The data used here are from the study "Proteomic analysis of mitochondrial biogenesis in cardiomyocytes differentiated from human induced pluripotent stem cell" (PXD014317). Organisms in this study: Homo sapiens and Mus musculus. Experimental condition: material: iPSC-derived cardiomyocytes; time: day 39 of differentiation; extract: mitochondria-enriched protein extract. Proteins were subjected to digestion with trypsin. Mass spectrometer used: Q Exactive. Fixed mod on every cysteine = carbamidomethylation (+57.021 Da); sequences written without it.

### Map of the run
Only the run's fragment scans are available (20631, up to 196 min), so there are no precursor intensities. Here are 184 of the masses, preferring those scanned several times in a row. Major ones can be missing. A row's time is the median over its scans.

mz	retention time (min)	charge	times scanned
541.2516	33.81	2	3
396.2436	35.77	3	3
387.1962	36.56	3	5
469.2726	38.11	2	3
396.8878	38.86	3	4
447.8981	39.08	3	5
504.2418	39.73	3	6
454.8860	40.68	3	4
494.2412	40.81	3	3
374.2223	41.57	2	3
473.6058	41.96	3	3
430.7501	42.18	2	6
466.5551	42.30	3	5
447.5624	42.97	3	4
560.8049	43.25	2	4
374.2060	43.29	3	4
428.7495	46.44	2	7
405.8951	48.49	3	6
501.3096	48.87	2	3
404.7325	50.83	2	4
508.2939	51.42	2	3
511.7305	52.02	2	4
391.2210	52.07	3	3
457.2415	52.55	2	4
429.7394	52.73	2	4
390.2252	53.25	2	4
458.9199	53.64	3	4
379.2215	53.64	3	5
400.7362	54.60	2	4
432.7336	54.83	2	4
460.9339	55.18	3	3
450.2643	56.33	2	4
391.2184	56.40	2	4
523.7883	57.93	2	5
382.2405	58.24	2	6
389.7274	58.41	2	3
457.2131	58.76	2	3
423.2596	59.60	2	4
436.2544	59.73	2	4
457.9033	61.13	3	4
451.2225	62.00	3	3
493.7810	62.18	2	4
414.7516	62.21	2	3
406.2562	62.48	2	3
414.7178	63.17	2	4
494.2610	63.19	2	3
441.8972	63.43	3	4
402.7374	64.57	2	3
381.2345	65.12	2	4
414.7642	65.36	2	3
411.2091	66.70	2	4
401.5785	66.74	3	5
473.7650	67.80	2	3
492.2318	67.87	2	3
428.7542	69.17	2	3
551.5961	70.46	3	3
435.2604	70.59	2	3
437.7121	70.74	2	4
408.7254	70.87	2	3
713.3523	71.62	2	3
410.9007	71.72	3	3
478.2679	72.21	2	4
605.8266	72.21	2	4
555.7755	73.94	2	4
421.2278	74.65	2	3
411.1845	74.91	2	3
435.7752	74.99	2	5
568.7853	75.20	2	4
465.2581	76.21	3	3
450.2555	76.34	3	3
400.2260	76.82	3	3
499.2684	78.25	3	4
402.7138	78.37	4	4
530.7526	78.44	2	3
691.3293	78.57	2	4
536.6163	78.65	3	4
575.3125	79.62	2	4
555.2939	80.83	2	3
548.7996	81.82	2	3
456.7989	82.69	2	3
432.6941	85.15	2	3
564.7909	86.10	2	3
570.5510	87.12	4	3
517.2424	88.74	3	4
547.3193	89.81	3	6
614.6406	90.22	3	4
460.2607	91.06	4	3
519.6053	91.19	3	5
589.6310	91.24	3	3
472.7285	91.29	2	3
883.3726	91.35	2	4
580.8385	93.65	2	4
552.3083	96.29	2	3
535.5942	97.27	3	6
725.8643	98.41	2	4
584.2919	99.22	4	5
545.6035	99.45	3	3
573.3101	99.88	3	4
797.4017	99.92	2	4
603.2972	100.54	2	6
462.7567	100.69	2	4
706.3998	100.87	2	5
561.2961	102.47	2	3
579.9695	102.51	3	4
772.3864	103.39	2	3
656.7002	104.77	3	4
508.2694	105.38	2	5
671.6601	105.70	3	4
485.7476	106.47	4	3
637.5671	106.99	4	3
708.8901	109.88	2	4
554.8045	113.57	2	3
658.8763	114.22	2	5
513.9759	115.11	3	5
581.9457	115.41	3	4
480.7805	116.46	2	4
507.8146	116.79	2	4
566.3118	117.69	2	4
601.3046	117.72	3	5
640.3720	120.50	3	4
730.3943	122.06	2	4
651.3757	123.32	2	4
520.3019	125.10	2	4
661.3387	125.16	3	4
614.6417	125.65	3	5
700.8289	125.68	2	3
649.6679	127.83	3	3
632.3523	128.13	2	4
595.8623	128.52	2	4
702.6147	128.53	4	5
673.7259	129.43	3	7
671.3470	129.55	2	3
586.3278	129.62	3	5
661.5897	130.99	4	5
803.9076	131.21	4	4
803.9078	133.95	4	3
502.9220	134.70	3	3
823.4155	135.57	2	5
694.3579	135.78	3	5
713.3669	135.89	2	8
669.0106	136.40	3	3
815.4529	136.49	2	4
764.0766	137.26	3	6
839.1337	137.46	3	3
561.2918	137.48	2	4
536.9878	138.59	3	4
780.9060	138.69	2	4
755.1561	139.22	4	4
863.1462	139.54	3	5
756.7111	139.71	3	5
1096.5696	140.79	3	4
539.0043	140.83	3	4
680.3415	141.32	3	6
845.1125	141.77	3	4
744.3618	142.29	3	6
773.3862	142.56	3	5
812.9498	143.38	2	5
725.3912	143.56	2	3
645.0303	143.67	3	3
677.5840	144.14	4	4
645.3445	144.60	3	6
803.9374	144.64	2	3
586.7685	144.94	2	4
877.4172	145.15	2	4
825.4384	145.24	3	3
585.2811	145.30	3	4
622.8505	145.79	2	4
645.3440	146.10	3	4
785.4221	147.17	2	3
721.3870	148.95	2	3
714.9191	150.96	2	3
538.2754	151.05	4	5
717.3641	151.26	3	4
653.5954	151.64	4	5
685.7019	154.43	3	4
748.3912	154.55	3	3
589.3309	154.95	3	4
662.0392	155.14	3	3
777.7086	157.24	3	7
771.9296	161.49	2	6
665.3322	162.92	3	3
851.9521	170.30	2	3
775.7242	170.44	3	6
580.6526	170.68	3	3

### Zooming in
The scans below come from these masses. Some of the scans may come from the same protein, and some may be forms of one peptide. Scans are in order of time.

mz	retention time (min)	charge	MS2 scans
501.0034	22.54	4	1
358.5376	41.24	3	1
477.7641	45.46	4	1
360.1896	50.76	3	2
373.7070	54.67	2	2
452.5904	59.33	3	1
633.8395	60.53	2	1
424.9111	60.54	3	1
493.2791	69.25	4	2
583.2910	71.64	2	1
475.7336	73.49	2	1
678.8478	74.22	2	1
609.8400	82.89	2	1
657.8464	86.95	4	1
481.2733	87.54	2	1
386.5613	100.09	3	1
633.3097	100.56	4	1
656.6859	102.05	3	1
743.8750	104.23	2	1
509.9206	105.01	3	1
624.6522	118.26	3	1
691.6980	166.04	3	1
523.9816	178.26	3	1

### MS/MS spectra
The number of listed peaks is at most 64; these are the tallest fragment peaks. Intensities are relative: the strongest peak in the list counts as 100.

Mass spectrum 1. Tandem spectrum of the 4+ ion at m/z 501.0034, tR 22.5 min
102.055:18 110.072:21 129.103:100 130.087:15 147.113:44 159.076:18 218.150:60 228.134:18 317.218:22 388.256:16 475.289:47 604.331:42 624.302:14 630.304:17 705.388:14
Potential peptides:
- INSKGEGHKDTETESAVAK (prob. 90%)
Protein: Titin (TTN, Q8WZ42)
Marked peaks: {"imm E": 102.055, "imm H": 110.072, "y1-H2O": 129.103, "y1-NH3": 130.087, "y1": 147.113, "int SA": 159.076, "y2": 218.150, "b2": 228.134, "y3": 317.218, "y4": 388.256, "y5": 475.289, "y6": 604.331}

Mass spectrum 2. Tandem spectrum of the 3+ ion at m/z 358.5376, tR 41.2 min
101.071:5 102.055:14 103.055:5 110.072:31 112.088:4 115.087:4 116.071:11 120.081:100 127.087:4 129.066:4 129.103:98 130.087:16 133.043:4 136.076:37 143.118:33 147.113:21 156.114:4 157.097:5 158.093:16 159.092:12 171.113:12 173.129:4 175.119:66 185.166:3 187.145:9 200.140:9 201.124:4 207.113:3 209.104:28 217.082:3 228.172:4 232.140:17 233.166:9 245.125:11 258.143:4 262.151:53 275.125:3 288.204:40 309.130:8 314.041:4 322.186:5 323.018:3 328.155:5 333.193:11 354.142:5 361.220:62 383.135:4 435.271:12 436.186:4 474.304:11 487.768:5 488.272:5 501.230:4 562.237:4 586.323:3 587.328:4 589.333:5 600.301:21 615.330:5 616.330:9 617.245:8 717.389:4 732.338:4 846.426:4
Potential peptides:
- VKEQDLVSR (prob. 99%)
Protein: Titin (TTN, Q8WZ42)
Marked peaks: {"imm Q": 101.071, "imm E": 102.055, "imm R-NH3": 112.088, "y1-NH3": 158.093, "y1": 175.119, "b2": 228.172, "y2-NH3": 245.125, "y2": 262.151, "y3": 361.220, "y4": 474.304, "y8^2": 487.768, "y8^2 13C": 488.272, "int KEQD": 501.230, "y5": 589.333, "b5": 600.301, "y6": 717.389, "y7": 846.426}

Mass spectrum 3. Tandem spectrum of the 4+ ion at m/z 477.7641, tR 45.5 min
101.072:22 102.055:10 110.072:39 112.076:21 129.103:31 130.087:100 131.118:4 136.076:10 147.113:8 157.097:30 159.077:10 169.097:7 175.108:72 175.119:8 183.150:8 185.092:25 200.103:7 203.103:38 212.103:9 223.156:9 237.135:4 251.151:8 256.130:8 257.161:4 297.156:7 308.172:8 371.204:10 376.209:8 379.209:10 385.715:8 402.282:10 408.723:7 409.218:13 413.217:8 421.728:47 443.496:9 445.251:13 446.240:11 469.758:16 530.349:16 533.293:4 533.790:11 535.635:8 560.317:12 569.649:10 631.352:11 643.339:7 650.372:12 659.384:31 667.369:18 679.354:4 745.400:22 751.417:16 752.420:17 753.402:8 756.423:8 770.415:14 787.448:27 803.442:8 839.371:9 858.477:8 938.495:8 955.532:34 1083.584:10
Potential peptides:
- TTTTAVHIQPAQEQVRK (prob. 99%)
Protein: Titin (TTN, Q8WZ42)
Marked peaks: {"imm Q": 101.072, "imm E": 102.055, "imm H": 110.072, "y1-H2O": 129.103, "y1-NH3": 130.087, "y1": 147.113, "int PA": 169.097, "a2": 175.108, "b2-H2O": 185.092, "int AQ": 200.103, "b2": 203.103, "int HI-CO": 223.156, "int VH": 237.135, "int HI": 251.151, "y4-NH3^2": 257.161, "int QPA": 297.156, "int AVH": 308.172, "int HIQ": 379.209, "y6-NH3^2": 385.715, "y3": 402.282, "int TAVH": 409.218, "y11^3": 445.251, "y8-NH3^2": 469.758, "y4": 530.349, "y9-H2O^2": 533.293, "y9-NH3^2": 533.790, "y14^3": 535.635, "y5": 659.384, "y11^2": 667.369, "y13^2": 752.420, "y6-NH3": 770.415, "y6": 787.448, "y7": 858.477, "y8-NH3": 938.495, "y8": 955.532, "y9": 1083.584}

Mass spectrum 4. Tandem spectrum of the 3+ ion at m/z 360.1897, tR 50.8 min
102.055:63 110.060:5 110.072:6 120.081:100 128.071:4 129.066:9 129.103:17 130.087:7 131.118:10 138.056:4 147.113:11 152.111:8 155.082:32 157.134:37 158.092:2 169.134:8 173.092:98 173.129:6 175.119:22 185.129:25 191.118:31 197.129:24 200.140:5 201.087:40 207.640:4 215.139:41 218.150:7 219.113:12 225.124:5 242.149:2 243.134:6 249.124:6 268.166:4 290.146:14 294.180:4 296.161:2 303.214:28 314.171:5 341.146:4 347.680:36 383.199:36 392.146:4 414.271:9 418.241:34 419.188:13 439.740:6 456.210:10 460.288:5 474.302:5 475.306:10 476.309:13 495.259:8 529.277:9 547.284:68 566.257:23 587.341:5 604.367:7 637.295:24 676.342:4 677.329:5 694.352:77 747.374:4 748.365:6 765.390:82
Potential peptides:
- AEIAFEDRK (prob. 99%)
Protein: Filamin-C (FLNC, Q14315)
Marked peaks: {"imm E": 102.055, "imm F": 120.081, "y1-H2O": 129.103, "y1-NH3": 130.087, "y1": 147.113, "y2^2": 152.111, "int IA-CO": 157.134, "a2": 173.092, "int IA": 185.129, "int AF-CO": 191.118, "b2": 201.087, "int EI-CO": 215.139, "int AF": 219.113, "int EI-H2O": 225.124, "int EI": 243.134, "b3-H2O": 296.161, "y2": 303.214, "b3": 314.171, "y5^2": 347.680, "y6^2": 383.199, "int FED": 392.146, "y3": 418.241, "y7^2": 439.740, "y8-H2O^2": 495.259, "y4-H2O": 529.277, "y4": 547.284, "y5-H2O": 676.342, "y5-NH3": 677.329, "y5": 694.352, "y6-H2O": 747.374, "y6-NH3": 748.365, "y6": 765.390}

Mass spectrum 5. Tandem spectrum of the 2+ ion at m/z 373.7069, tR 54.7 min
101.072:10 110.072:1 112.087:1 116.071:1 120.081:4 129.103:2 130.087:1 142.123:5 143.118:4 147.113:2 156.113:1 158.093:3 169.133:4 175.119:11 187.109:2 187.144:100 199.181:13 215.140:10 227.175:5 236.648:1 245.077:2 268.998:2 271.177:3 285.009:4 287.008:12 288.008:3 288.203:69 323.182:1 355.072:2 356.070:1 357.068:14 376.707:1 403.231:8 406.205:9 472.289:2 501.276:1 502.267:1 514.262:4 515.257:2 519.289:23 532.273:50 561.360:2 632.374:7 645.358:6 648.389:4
Potential peptides:
- TLSNSPK (prob. 90%)
Protein: Centromere protein K (Cenpk, A0A286YE26, Mus musculus)
Marked peaks: {"y1-H2O": 129.103, "y1-NH3": 130.087, "y1": 147.113, "a2": 187.144, "b2": 215.140, "y6^2": 323.182, "y5-H2O": 514.262, "y5": 532.273, "y6": 645.358}

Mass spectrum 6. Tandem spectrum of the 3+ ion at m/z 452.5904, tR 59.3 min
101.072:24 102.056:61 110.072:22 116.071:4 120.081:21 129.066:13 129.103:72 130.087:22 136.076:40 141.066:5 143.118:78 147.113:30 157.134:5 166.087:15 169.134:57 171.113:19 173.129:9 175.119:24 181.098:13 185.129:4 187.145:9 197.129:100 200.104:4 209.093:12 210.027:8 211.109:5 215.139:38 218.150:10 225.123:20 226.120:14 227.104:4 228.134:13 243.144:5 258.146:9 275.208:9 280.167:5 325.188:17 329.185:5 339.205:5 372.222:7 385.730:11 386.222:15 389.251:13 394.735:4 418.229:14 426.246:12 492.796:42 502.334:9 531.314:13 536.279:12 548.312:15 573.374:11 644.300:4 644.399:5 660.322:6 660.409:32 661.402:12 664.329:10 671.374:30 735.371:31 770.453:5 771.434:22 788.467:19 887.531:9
Potential peptides:
- ELEPVQSAINKK (prob. 99%)
Protein: Titin (TTN, Q8WZ42)
Marked peaks: {"imm Q": 101.072, "a1": 102.056, "y1-H2O": 129.103, "y1-NH3": 130.087, "y1": 147.113, "a2": 215.139, "b2-H2O": 225.123, "y2": 275.208, "int PVQ": 325.188, "y3-NH3": 372.222, "y7-H2O^2": 385.730, "y7-NH3^2": 386.222, "y3": 389.251, "y7^2": 394.735, "y9^2": 492.796, "y4": 502.334, "y10-H2O^2": 548.312, "y5": 573.374, "y6": 660.409, "y7-H2O": 770.453, "y7-NH3": 771.434, "y7": 788.467, "y8": 887.531}

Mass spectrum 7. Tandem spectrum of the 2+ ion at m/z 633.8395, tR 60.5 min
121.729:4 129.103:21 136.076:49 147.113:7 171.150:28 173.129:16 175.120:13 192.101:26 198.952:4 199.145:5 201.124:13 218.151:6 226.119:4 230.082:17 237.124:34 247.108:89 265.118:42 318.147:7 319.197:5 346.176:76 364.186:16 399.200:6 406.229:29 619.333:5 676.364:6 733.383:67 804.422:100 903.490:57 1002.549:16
Potential peptides:
- YTVVAGGNVSTAK (prob. 99%)
Protein: Titin (TTN, Q8WZ42)
Marked peaks: {"y1-H2O": 129.103, "imm Y": 136.076, "y1": 147.113, "int VV-CO": 171.150, "int VV": 199.145, "y2-NH3": 201.124, "y2": 218.151, "a2": 237.124, "b2-H2O": 247.108, "b2": 265.118, "y3": 319.197, "b3-H2O": 346.176, "b3": 364.186, "y4": 406.229, "y6": 619.333, "y7": 676.364, "y8": 733.383, "y9": 804.422, "y10": 903.490, "y11": 1002.549}

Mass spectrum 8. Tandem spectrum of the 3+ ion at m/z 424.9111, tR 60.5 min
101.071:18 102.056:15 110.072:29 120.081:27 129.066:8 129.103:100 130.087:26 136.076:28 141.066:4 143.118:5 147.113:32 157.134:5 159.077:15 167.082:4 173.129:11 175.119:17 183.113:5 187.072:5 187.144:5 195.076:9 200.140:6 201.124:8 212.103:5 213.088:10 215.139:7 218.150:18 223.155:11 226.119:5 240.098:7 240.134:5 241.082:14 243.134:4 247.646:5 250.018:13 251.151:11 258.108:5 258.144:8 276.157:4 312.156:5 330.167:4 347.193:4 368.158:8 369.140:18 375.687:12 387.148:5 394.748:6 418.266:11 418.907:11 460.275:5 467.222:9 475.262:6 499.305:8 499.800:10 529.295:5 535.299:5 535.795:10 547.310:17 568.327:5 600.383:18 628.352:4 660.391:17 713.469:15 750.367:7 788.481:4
Potential peptides:
- QEQVKIESLAK (prob. 99%)
Protein: MICOS complex subunit MIC60 (IMMT, Q16891)
Marked peaks: {"a1": 101.071, "imm E": 102.056, "y1-H2O": 129.103, "y1-NH3": 130.087, "y1": 147.113, "y2-H2O": 200.140, "y2-NH3": 201.124, "y2": 218.150, "b2-H2O": 240.098, "b2-NH3": 241.082, "b2": 258.108, "int IES-H2O": 312.156, "int IES": 330.167, "b3-H2O": 368.158, "b3-NH3": 369.140, "y7^2": 394.748, "y4": 418.266, "precursor-H2O^3": 418.907, "b4-H2O": 467.222, "y9-H2O^2": 499.305, "y9-NH3^2": 499.800, "y5-H2O": 529.295, "y5": 547.310, "y6": 660.391, "y7": 788.481}

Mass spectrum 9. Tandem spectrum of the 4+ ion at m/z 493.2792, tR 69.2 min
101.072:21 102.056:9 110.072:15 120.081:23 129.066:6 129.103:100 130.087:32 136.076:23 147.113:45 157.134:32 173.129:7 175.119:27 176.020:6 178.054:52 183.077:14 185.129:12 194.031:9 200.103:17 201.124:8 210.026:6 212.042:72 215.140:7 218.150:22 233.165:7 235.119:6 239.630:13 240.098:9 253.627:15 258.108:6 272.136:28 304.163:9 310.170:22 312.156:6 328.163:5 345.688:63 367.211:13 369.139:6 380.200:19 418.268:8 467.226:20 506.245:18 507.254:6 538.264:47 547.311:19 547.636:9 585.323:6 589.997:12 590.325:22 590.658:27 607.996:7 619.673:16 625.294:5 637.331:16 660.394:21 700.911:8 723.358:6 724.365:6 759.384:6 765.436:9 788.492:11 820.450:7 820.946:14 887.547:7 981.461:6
Relative to scan 8, this peptide measures about 697.38 Da heavier. Shared peaks include scan 8's y1, y2, y4, y5, y6 and y7.
Potential peptides:
- LAQQEKQEQVKIESLAK (prob. 99%)
Protein: MICOS complex subunit MIC60 (IMMT, Q16891)
Marked peaks: {"imm Q": 101.072, "imm E": 102.056, "y1-H2O": 129.103, "y1-NH3": 130.087, "y1": 147.113, "a2": 157.134, "b2": 185.129, "y2-NH3": 201.124, "y2": 218.150, "int AQQ": 328.163, "y4": 418.268, "y5": 547.311, "y16^3": 619.673, "y6": 660.394, "y12^2": 700.911, "y13^2": 765.436, "y7": 788.492, "y14-NH3^2": 820.946}

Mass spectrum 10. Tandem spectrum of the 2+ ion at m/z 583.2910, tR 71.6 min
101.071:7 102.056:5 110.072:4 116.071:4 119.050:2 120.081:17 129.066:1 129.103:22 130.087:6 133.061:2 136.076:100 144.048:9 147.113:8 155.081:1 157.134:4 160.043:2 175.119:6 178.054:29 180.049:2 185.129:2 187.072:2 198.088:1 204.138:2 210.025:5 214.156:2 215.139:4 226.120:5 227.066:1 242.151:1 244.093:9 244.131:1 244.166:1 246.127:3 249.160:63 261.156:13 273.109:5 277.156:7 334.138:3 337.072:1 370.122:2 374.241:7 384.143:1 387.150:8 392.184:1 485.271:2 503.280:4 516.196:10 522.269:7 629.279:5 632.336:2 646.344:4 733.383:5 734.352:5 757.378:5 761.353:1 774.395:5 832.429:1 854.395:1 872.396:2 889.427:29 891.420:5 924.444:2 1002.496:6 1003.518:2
Potential peptides:
- YIDQE[Methyl]ELNK (prob. 90%)
Protein: Heat shock protein HSP 90-beta (HSP90AB1, P08238) (or a close relative)
Marked peaks: {"imm Q": 101.071, "imm E": 102.056, "y1-H2O": 129.103, "y1-NH3": 130.087, "imm Y": 136.076, "y1": 147.113, "int DQ": 244.093, "y2-NH3": 244.131, "a2": 249.160, "y2": 261.156, "int E[Methyl]E": 273.109, "b2": 277.156, "y3": 374.241, "int DQE[Methyl]": 387.150, "b3": 392.184, "y4-H2O": 485.271, "y4": 503.280, "int DQE[Methyl]E": 516.196, "y5": 646.344, "y6-NH3": 757.378, "y6": 774.395, "y7-NH3": 872.396, "y7": 889.427, "y8": 1002.496}

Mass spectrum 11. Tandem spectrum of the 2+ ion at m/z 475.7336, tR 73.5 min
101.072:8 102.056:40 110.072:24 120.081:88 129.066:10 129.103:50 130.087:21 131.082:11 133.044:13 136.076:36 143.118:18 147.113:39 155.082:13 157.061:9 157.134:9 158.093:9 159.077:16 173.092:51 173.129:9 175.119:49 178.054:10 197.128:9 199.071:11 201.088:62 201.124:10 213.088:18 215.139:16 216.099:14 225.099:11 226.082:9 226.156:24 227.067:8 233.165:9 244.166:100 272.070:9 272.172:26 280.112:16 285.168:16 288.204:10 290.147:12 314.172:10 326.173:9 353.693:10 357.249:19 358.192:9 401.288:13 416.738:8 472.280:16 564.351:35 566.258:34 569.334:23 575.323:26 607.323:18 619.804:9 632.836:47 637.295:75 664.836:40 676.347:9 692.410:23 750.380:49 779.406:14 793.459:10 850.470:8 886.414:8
Compared with scan 4, the neutral mass is about 128.09 Da lighter. The peaks in common include that scan's b2 and b3. Moved by the same mass: scan 4's y2 to 175.119 (y1 here), y3 to 290.147 (y2 here), y5 to 566.258 (y4 here), y6 to 637.295 (y5 here).
Potential peptides:
- AEIAFEDR (prob. 99%)
Protein: Filamin-C (FLNC, Q14315)
Marked peaks: {"imm E": 102.056, "imm F": 120.081, "y1-NH3": 158.093, "a2": 173.092, "y1": 175.119, "b2": 201.088, "y2": 290.147, "b3": 314.172, "y4": 566.258, "y5": 637.295, "y6": 750.380}

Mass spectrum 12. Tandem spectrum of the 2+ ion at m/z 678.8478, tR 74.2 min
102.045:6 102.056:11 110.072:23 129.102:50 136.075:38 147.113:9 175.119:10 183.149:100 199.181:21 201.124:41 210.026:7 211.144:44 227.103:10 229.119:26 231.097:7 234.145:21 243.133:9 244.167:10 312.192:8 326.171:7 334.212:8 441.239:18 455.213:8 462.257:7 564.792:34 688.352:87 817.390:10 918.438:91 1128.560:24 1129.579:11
Potential peptides:
- VEPITEPEVESK (prob. 99%)
Protein: Titin (TTN, Q8WZ42)
Marked peaks: {"imm E": 102.056, "y1-H2O": 129.102, "y1": 147.113, "int PI-CO": 183.149, "a2": 201.124, "int PI": 211.144, "int EP": 227.103, "b2": 229.119, "int TE": 231.097, "y2": 234.145, "int PIT": 312.192, "b3": 326.171, "int EPEV": 455.213, "y4": 462.257, "y10^2": 564.792, "y6": 688.352, "y7": 817.390, "y8": 918.438}

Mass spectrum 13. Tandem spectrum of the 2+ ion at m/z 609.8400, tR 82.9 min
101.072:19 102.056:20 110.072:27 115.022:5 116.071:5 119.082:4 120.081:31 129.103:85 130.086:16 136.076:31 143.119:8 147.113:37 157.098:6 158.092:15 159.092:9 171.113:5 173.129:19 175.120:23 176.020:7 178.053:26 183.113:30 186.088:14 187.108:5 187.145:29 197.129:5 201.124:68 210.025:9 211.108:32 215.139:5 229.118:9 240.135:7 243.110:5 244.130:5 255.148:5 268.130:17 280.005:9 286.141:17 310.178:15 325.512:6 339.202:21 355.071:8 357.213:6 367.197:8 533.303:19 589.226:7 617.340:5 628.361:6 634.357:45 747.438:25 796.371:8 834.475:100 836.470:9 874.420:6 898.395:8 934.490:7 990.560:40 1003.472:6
Potential peptides:
- EVGVSITGTTVR (prob. 99%)
Protein: Titin (TTN, Q8WZ42)
Marked peaks: {"a1": 102.056, "int VG-CO": 129.103, "int VG": 157.098, "y1-NH3": 158.092, "y1": 175.120, "int VS": 187.108, "int IT-CO": 187.145, "int IT-H2O": 197.129, "a2": 201.124, "b2-H2O": 211.108, "int IT": 215.139, "b2": 229.118, "int GVS": 244.130, "b3-H2O": 268.130, "b3": 286.141, "int GVSI": 357.213, "b4-H2O": 367.197, "y5": 533.303, "y6": 634.357, "y7": 747.438, "y8": 834.475, "y10": 990.560}

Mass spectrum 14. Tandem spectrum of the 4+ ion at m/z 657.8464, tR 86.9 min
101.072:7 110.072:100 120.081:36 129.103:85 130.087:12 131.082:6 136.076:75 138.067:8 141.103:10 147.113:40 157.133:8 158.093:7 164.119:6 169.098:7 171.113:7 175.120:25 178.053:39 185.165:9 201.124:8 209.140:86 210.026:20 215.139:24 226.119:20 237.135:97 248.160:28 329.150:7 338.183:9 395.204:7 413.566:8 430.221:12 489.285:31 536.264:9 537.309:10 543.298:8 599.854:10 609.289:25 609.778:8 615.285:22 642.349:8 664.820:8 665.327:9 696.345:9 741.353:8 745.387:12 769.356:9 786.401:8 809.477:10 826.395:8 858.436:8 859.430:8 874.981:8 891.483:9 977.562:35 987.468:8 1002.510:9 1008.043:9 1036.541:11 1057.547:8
Potential peptides:
- HVSAYGPGLSHGM[Oxidation]VNKPATFTIVTK (prob. 90%)
Protein: Filamin-C (FLNC, Q14315)
Marked peaks: {"imm H": 110.072, "imm F": 120.081, "y1-H2O": 129.103, "y1-NH3": 130.087, "imm Y": 136.076, "int PA-CO": 141.103, "y1": 147.113, "int PA": 169.098, "int GL": 171.113, "int LS": 201.124, "a2": 209.140, "int TI": 215.139, "b2": 237.135, "y2": 248.160, "int LSH": 338.183, "b4": 395.204, "y9^2": 489.285, "b6": 615.285, "y21^3": 745.387, "b8": 769.356, "y7": 809.477, "b16^2": 826.395, "y9": 977.562}

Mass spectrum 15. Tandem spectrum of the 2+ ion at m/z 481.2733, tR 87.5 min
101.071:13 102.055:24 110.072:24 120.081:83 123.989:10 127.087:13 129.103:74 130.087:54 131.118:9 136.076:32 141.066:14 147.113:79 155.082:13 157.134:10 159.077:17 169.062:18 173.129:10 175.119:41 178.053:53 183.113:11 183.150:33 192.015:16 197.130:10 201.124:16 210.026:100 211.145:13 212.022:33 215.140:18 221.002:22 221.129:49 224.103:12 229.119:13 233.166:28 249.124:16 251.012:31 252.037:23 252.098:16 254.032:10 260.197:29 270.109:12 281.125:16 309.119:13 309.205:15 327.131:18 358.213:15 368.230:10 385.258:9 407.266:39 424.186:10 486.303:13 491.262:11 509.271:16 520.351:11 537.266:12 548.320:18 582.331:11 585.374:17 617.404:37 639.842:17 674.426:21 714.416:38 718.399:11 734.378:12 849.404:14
Potential peptides:
- EGTGPIFIK (prob. 99%)
Protein: Titin (TTN, Q8WZ42)
Marked peaks: {"a1": 102.055, "imm F": 120.081, "y1-H2O": 129.103, "y1-NH3": 130.087, "y1": 147.113, "a2": 159.077, "b2-H2O": 169.062, "y2": 260.197, "b3-H2O": 270.109, "y5^2": 309.205, "b4-H2O": 327.131, "int PIF": 358.213, "y3": 407.266, "b5-H2O": 424.186, "y4": 520.351, "b6-H2O": 537.266, "y5": 617.404, "y6": 674.426}

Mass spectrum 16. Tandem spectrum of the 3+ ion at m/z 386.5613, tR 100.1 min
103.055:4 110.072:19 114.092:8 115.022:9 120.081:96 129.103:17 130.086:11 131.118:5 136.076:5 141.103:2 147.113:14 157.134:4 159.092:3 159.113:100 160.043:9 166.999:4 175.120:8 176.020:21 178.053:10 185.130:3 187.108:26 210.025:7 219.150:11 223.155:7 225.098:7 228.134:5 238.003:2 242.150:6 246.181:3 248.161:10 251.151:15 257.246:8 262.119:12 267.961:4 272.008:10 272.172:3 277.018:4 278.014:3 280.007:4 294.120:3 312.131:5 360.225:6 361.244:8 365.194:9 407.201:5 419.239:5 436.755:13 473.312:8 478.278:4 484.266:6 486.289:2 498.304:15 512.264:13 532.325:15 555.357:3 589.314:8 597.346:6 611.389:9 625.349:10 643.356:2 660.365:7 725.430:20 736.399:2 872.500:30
Potential peptides:
- VSVFNLHITK (prob. 99%)
Protein: Titin (TTN, Q8WZ42)
Marked peaks: {"imm H": 110.072, "imm F": 120.081, "y1-H2O": 129.103, "y1-NH3": 130.086, "y1": 147.113, "a2": 159.113, "b2": 187.108, "int LH-CO": 223.155, "int NL": 228.134, "y2": 248.161, "int LH": 251.151, "int FN": 262.119, "y3": 361.244, "int NLH": 365.194, "y7^2": 436.755, "int NLHI": 478.278, "y8^2": 486.289, "y4": 498.304, "int FNLH": 512.264, "y5": 611.389, "y6": 725.430, "y7": 872.500}

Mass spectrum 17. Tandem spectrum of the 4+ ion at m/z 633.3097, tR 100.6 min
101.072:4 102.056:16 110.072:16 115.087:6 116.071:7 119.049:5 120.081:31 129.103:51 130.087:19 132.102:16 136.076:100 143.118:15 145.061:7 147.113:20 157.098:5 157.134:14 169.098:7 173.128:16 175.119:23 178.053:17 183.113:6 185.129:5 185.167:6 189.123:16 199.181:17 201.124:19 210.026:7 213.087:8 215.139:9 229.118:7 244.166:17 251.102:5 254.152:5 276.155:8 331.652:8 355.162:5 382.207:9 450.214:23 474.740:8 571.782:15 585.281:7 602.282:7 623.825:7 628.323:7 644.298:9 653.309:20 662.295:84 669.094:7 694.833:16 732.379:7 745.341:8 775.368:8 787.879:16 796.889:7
Potential peptides:
- KANIRDNGDGTYTVSYLPDMSGR (prob. 90%)
Protein: Filamin-C (FLNC, Q14315)
Marked peaks: {"imm Y": 136.076, "int SG": 145.061, "int TV-CO": 173.128, "y1": 175.119, "b2-NH3": 183.113, "int TV": 201.124, "int PD": 213.087, "int SY": 251.102, "y6^2": 331.652, "y4": 450.214, "b11^2": 571.782, "b12^2": 653.309, "y6": 662.295, "y12^2": 694.833, "y7": 775.368, "b15-H2O^2": 787.879, "b15^2": 796.889}

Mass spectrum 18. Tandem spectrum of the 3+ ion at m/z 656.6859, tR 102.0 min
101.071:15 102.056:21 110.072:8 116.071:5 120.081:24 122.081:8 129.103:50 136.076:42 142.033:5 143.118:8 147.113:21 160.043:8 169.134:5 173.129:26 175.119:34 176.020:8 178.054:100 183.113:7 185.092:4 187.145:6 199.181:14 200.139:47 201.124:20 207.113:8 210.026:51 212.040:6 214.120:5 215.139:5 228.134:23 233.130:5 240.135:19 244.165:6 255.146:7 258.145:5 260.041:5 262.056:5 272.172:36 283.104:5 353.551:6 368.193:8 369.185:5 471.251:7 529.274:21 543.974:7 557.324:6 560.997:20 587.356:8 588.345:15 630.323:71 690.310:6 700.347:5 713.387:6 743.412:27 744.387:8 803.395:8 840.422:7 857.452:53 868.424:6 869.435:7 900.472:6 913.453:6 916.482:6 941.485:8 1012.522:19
Potential peptides:
- NIEKVEVEAVNITQEPR (prob. 99%)
Protein: Titin (TTN, Q8WZ42)
Marked peaks: {"imm Q": 101.071, "imm E": 102.056, "y1": 175.119, "a2": 200.139, "b2": 228.134, "y2-NH3": 255.146, "y2": 272.172, "b8^2": 471.251, "y4": 529.274, "y5": 630.323, "b6": 713.387, "y6": 743.412, "y7-NH3": 840.422, "y7": 857.452, "b8": 941.485, "b9": 1012.522}

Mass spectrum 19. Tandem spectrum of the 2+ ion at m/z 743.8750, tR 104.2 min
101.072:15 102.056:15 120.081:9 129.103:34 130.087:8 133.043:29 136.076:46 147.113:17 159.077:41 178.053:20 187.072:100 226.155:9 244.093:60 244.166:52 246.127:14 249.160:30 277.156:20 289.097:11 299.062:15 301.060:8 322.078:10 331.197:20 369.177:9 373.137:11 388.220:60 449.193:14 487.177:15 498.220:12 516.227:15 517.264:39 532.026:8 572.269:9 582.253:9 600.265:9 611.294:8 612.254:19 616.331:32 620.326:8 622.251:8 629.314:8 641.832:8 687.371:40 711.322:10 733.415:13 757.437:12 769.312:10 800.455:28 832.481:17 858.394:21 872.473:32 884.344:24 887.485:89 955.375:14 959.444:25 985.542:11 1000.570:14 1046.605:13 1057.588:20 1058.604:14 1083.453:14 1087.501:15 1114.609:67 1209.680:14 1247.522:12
Potential peptides:
- DAGEGGLSLAVEGPSK (prob. 95%)
Protein: Filamin-C (FLNC, Q14315)
Marked peaks: {"imm E": 102.056, "y1-H2O": 129.103, "y1-NH3": 130.087, "y1": 147.113, "a2": 159.077, "b2": 187.072, "b3": 244.093, "y3": 331.197, "b4": 373.137, "y4": 388.220, "b6": 487.177, "y5": 517.264, "a7": 572.269, "b7-H2O": 582.253, "b7": 600.265, "y6": 616.331, "y14-H2O^2": 641.832, "y7": 687.371, "y8": 800.455, "y9": 887.485, "y10": 1000.570, "y11": 1057.588, "y12": 1114.609}

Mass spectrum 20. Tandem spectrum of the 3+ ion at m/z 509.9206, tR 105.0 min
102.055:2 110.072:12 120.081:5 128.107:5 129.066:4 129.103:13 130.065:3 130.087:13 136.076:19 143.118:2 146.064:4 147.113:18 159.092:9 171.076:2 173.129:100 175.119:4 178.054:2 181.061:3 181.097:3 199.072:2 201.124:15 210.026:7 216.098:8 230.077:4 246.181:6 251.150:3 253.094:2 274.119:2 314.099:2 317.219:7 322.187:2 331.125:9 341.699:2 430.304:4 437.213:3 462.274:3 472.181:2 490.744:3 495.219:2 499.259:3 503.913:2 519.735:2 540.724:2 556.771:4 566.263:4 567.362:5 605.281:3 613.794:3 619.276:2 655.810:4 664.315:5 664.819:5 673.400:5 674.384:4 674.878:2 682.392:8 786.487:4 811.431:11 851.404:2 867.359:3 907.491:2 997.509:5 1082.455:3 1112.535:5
Potential peptides:
- SLTNDWEDHLAVK (prob. 99%)
Protein: Heat shock protein HSP 90-beta (HSP90AB1, P08238) (or a close relative)
Marked peaks: {"imm E": 102.055, "imm H": 110.072, "y1-H2O": 129.103, "y1-NH3": 130.087, "y1": 147.113, "imm W": 159.092, "a2": 173.129, "b2": 201.124, "int TN": 216.098, "int ND": 230.077, "y2": 246.181, "int HL": 251.150, "int DH": 253.094, "y3": 317.219, "int HLA": 322.187, "int TND": 331.125, "y6^2": 341.699, "y4": 430.304, "int DHLA": 437.213, "y8-NH3^2": 490.744, "int EDHL": 495.219, "y8^2": 499.259, "precursor-H2O^3": 503.913, "b9-H2O^2": 540.724, "y9^2": 556.771, "y5": 567.362, "y10-NH3^2": 605.281, "y10^2": 613.794, "y11-NH3^2": 655.810, "y11^2": 664.315, "y11^2 13C": 664.819, "y6": 682.392, "y7": 811.431, "y8": 997.509, "y9": 1112.535}

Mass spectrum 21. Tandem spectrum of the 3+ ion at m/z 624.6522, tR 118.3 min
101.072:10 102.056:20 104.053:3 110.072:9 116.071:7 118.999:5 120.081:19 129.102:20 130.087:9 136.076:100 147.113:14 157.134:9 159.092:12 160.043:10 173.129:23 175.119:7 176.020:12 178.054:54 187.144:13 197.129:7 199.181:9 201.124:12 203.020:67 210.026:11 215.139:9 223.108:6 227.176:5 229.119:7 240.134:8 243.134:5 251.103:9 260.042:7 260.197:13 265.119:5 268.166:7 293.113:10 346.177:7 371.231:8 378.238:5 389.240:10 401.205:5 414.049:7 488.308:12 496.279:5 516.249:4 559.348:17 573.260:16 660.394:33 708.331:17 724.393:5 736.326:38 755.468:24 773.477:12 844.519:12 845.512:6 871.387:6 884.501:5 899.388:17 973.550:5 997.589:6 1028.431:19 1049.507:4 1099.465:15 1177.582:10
Potential peptides:
- RTEEGYYEAITAVELK (prob. 99%)
Protein: Titin (TTN, Q8WZ42)
Marked peaks: {"imm E": 102.056, "y1-H2O": 129.102, "y1-NH3": 130.087, "imm Y": 136.076, "y1": 147.113, "int IT-CO": 187.144, "int IT-H2O": 197.129, "int VE-CO": 201.124, "int IT": 215.139, "int VE": 229.119, "int EL": 243.134, "y2": 260.197, "int YE-CO": 265.119, "int YE": 293.113, "y3-H2O": 371.231, "y7-H2O^2": 378.238, "y3": 389.240, "int TAVE": 401.205, "y4": 488.308, "y5": 559.348, "b5": 573.260, "y6": 660.394, "a6": 708.331, "b6": 736.326, "y7-H2O": 755.468, "y7": 773.477, "y8": 844.519, "b7": 899.388, "y9": 973.550, "b8": 1028.431, "b9": 1099.465}

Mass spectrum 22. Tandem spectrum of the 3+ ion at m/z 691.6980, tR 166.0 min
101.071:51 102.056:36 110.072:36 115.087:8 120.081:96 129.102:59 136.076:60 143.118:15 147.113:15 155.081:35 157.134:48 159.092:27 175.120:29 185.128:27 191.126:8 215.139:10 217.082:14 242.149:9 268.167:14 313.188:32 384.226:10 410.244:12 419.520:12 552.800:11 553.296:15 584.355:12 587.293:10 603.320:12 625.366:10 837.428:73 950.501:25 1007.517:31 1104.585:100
Potential peptides:
- ALQAAVASEQPGLFSEWLR (prob. 99%)
Protein: Titin (TTN, Q8WZ42)
Marked peaks: {"imm Q": 101.071, "imm E": 102.056, "imm F": 120.081, "int PG": 155.081, "a2": 157.134, "imm W": 159.092, "y1": 175.120, "b2": 185.128, "int SE": 217.082, "int LQ": 242.149, "int PGL": 268.167, "b3": 313.188, "b4": 384.226, "y9^2": 552.800, "y4": 603.320, "b7": 625.366, "y6": 837.428, "y7": 950.501, "y8": 1007.517, "y9": 1104.585}

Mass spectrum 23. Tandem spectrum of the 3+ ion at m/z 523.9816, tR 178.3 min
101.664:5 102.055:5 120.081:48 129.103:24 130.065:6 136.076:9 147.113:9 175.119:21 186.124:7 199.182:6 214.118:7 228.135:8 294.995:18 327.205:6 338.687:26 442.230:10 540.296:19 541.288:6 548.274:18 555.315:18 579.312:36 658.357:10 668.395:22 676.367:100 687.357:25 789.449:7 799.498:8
Potential peptides:
- INVLDLIIPPSFTK (prob. 99%)
Protein: Titin (TTN, Q8WZ42)
Marked peaks: {"imm F": 120.081, "y1-H2O": 129.103, "y1": 147.113, "int NV-CO": 186.124, "int NV": 214.118, "b2": 228.135, "b3": 327.205, "y6^2": 338.687, "int NVLD": 442.230, "b5": 555.315, "y5": 579.312, "y6-H2O": 658.357, "b6": 668.395, "y6": 676.367, "y7": 789.449}

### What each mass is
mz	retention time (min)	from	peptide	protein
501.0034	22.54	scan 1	INSKGEGHKDTETESAVAK	TTN
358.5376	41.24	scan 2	VKEQDLVSR	TTN
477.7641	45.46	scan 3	TTTTAVHIQPAQEQVRK	TTN
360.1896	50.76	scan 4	AEIAFEDRK	FLNC
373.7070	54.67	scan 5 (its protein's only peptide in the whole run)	TLSNSPK	Cenpk (rests on one peptide)
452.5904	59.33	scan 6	ELEPVQSAINKK	TTN
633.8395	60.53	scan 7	YTVVAGGNVSTAK	TTN
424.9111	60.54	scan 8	QEQVKIESLAK	IMMT
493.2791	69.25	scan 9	LAQQEKQEQVKIESLAK	IMMT
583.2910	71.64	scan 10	YIDQE[Methyl]ELNK	HSP90AB1 (or a close relative)
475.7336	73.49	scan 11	AEIAFEDR	FLNC
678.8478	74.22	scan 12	VEPITEPEVESK	TTN
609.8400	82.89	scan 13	EVGVSITGTTVR	TTN
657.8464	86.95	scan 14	HVSAYGPGLSHGM[Oxidation]VNKPATFTIVTK	FLNC
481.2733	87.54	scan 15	EGTGPIFIK	TTN
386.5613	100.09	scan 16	VSVFNLHITK	TTN
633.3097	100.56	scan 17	KANIRDNGDGTYTVSYLPDMSGR	FLNC
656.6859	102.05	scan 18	NIEKVEVEAVNITQEPR	TTN
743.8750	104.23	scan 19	DAGEGGLSLAVEGPSK	FLNC
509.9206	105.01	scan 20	SLTNDWEDHLAVK	HSP90AB1 (or a close relative)
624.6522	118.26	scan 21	RTEEGYYEAITAVELK	TTN
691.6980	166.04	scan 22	ALQAAVASEQPGLFSEWLR	TTN
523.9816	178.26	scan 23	INVLDLIIPPSFTK	TTN

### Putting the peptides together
- Scans 1, 2, 3, 6, 7, 12, 13, 15, 16, 18, 21, 22 and 23: 13 peptides of Titin (TTN, Q8WZ42). These scans cover residues 453-469, 620-628, 901-912, 2004-2019, 3127-3139, 3499-3507, 3592-3610, 4085-4120, 4199-4210, 4576-4587, 5593-5606 and 5934-5943 of its 34350 residues.
- Scans 4, 11, 14, 17 and 19: 5 peptides of Filamin-C (FLNC, Q14315). These scans cover residues 1587-1609, 1861-1901 and 2357-2365 of its 2725 residues.
- Scans 8 and 9: 2 peptides of MICOS complex subunit MIC60 (IMMT, Q16891). These scans cover residues 206-222 of its 758 residues.
- Scans 10 and 20: 2 peptides of Heat shock protein HSP 90-beta (HSP90AB1, P08238). These scans cover residues 276-284 and 307-319 of its 724 residues. Each could also come from a close relative.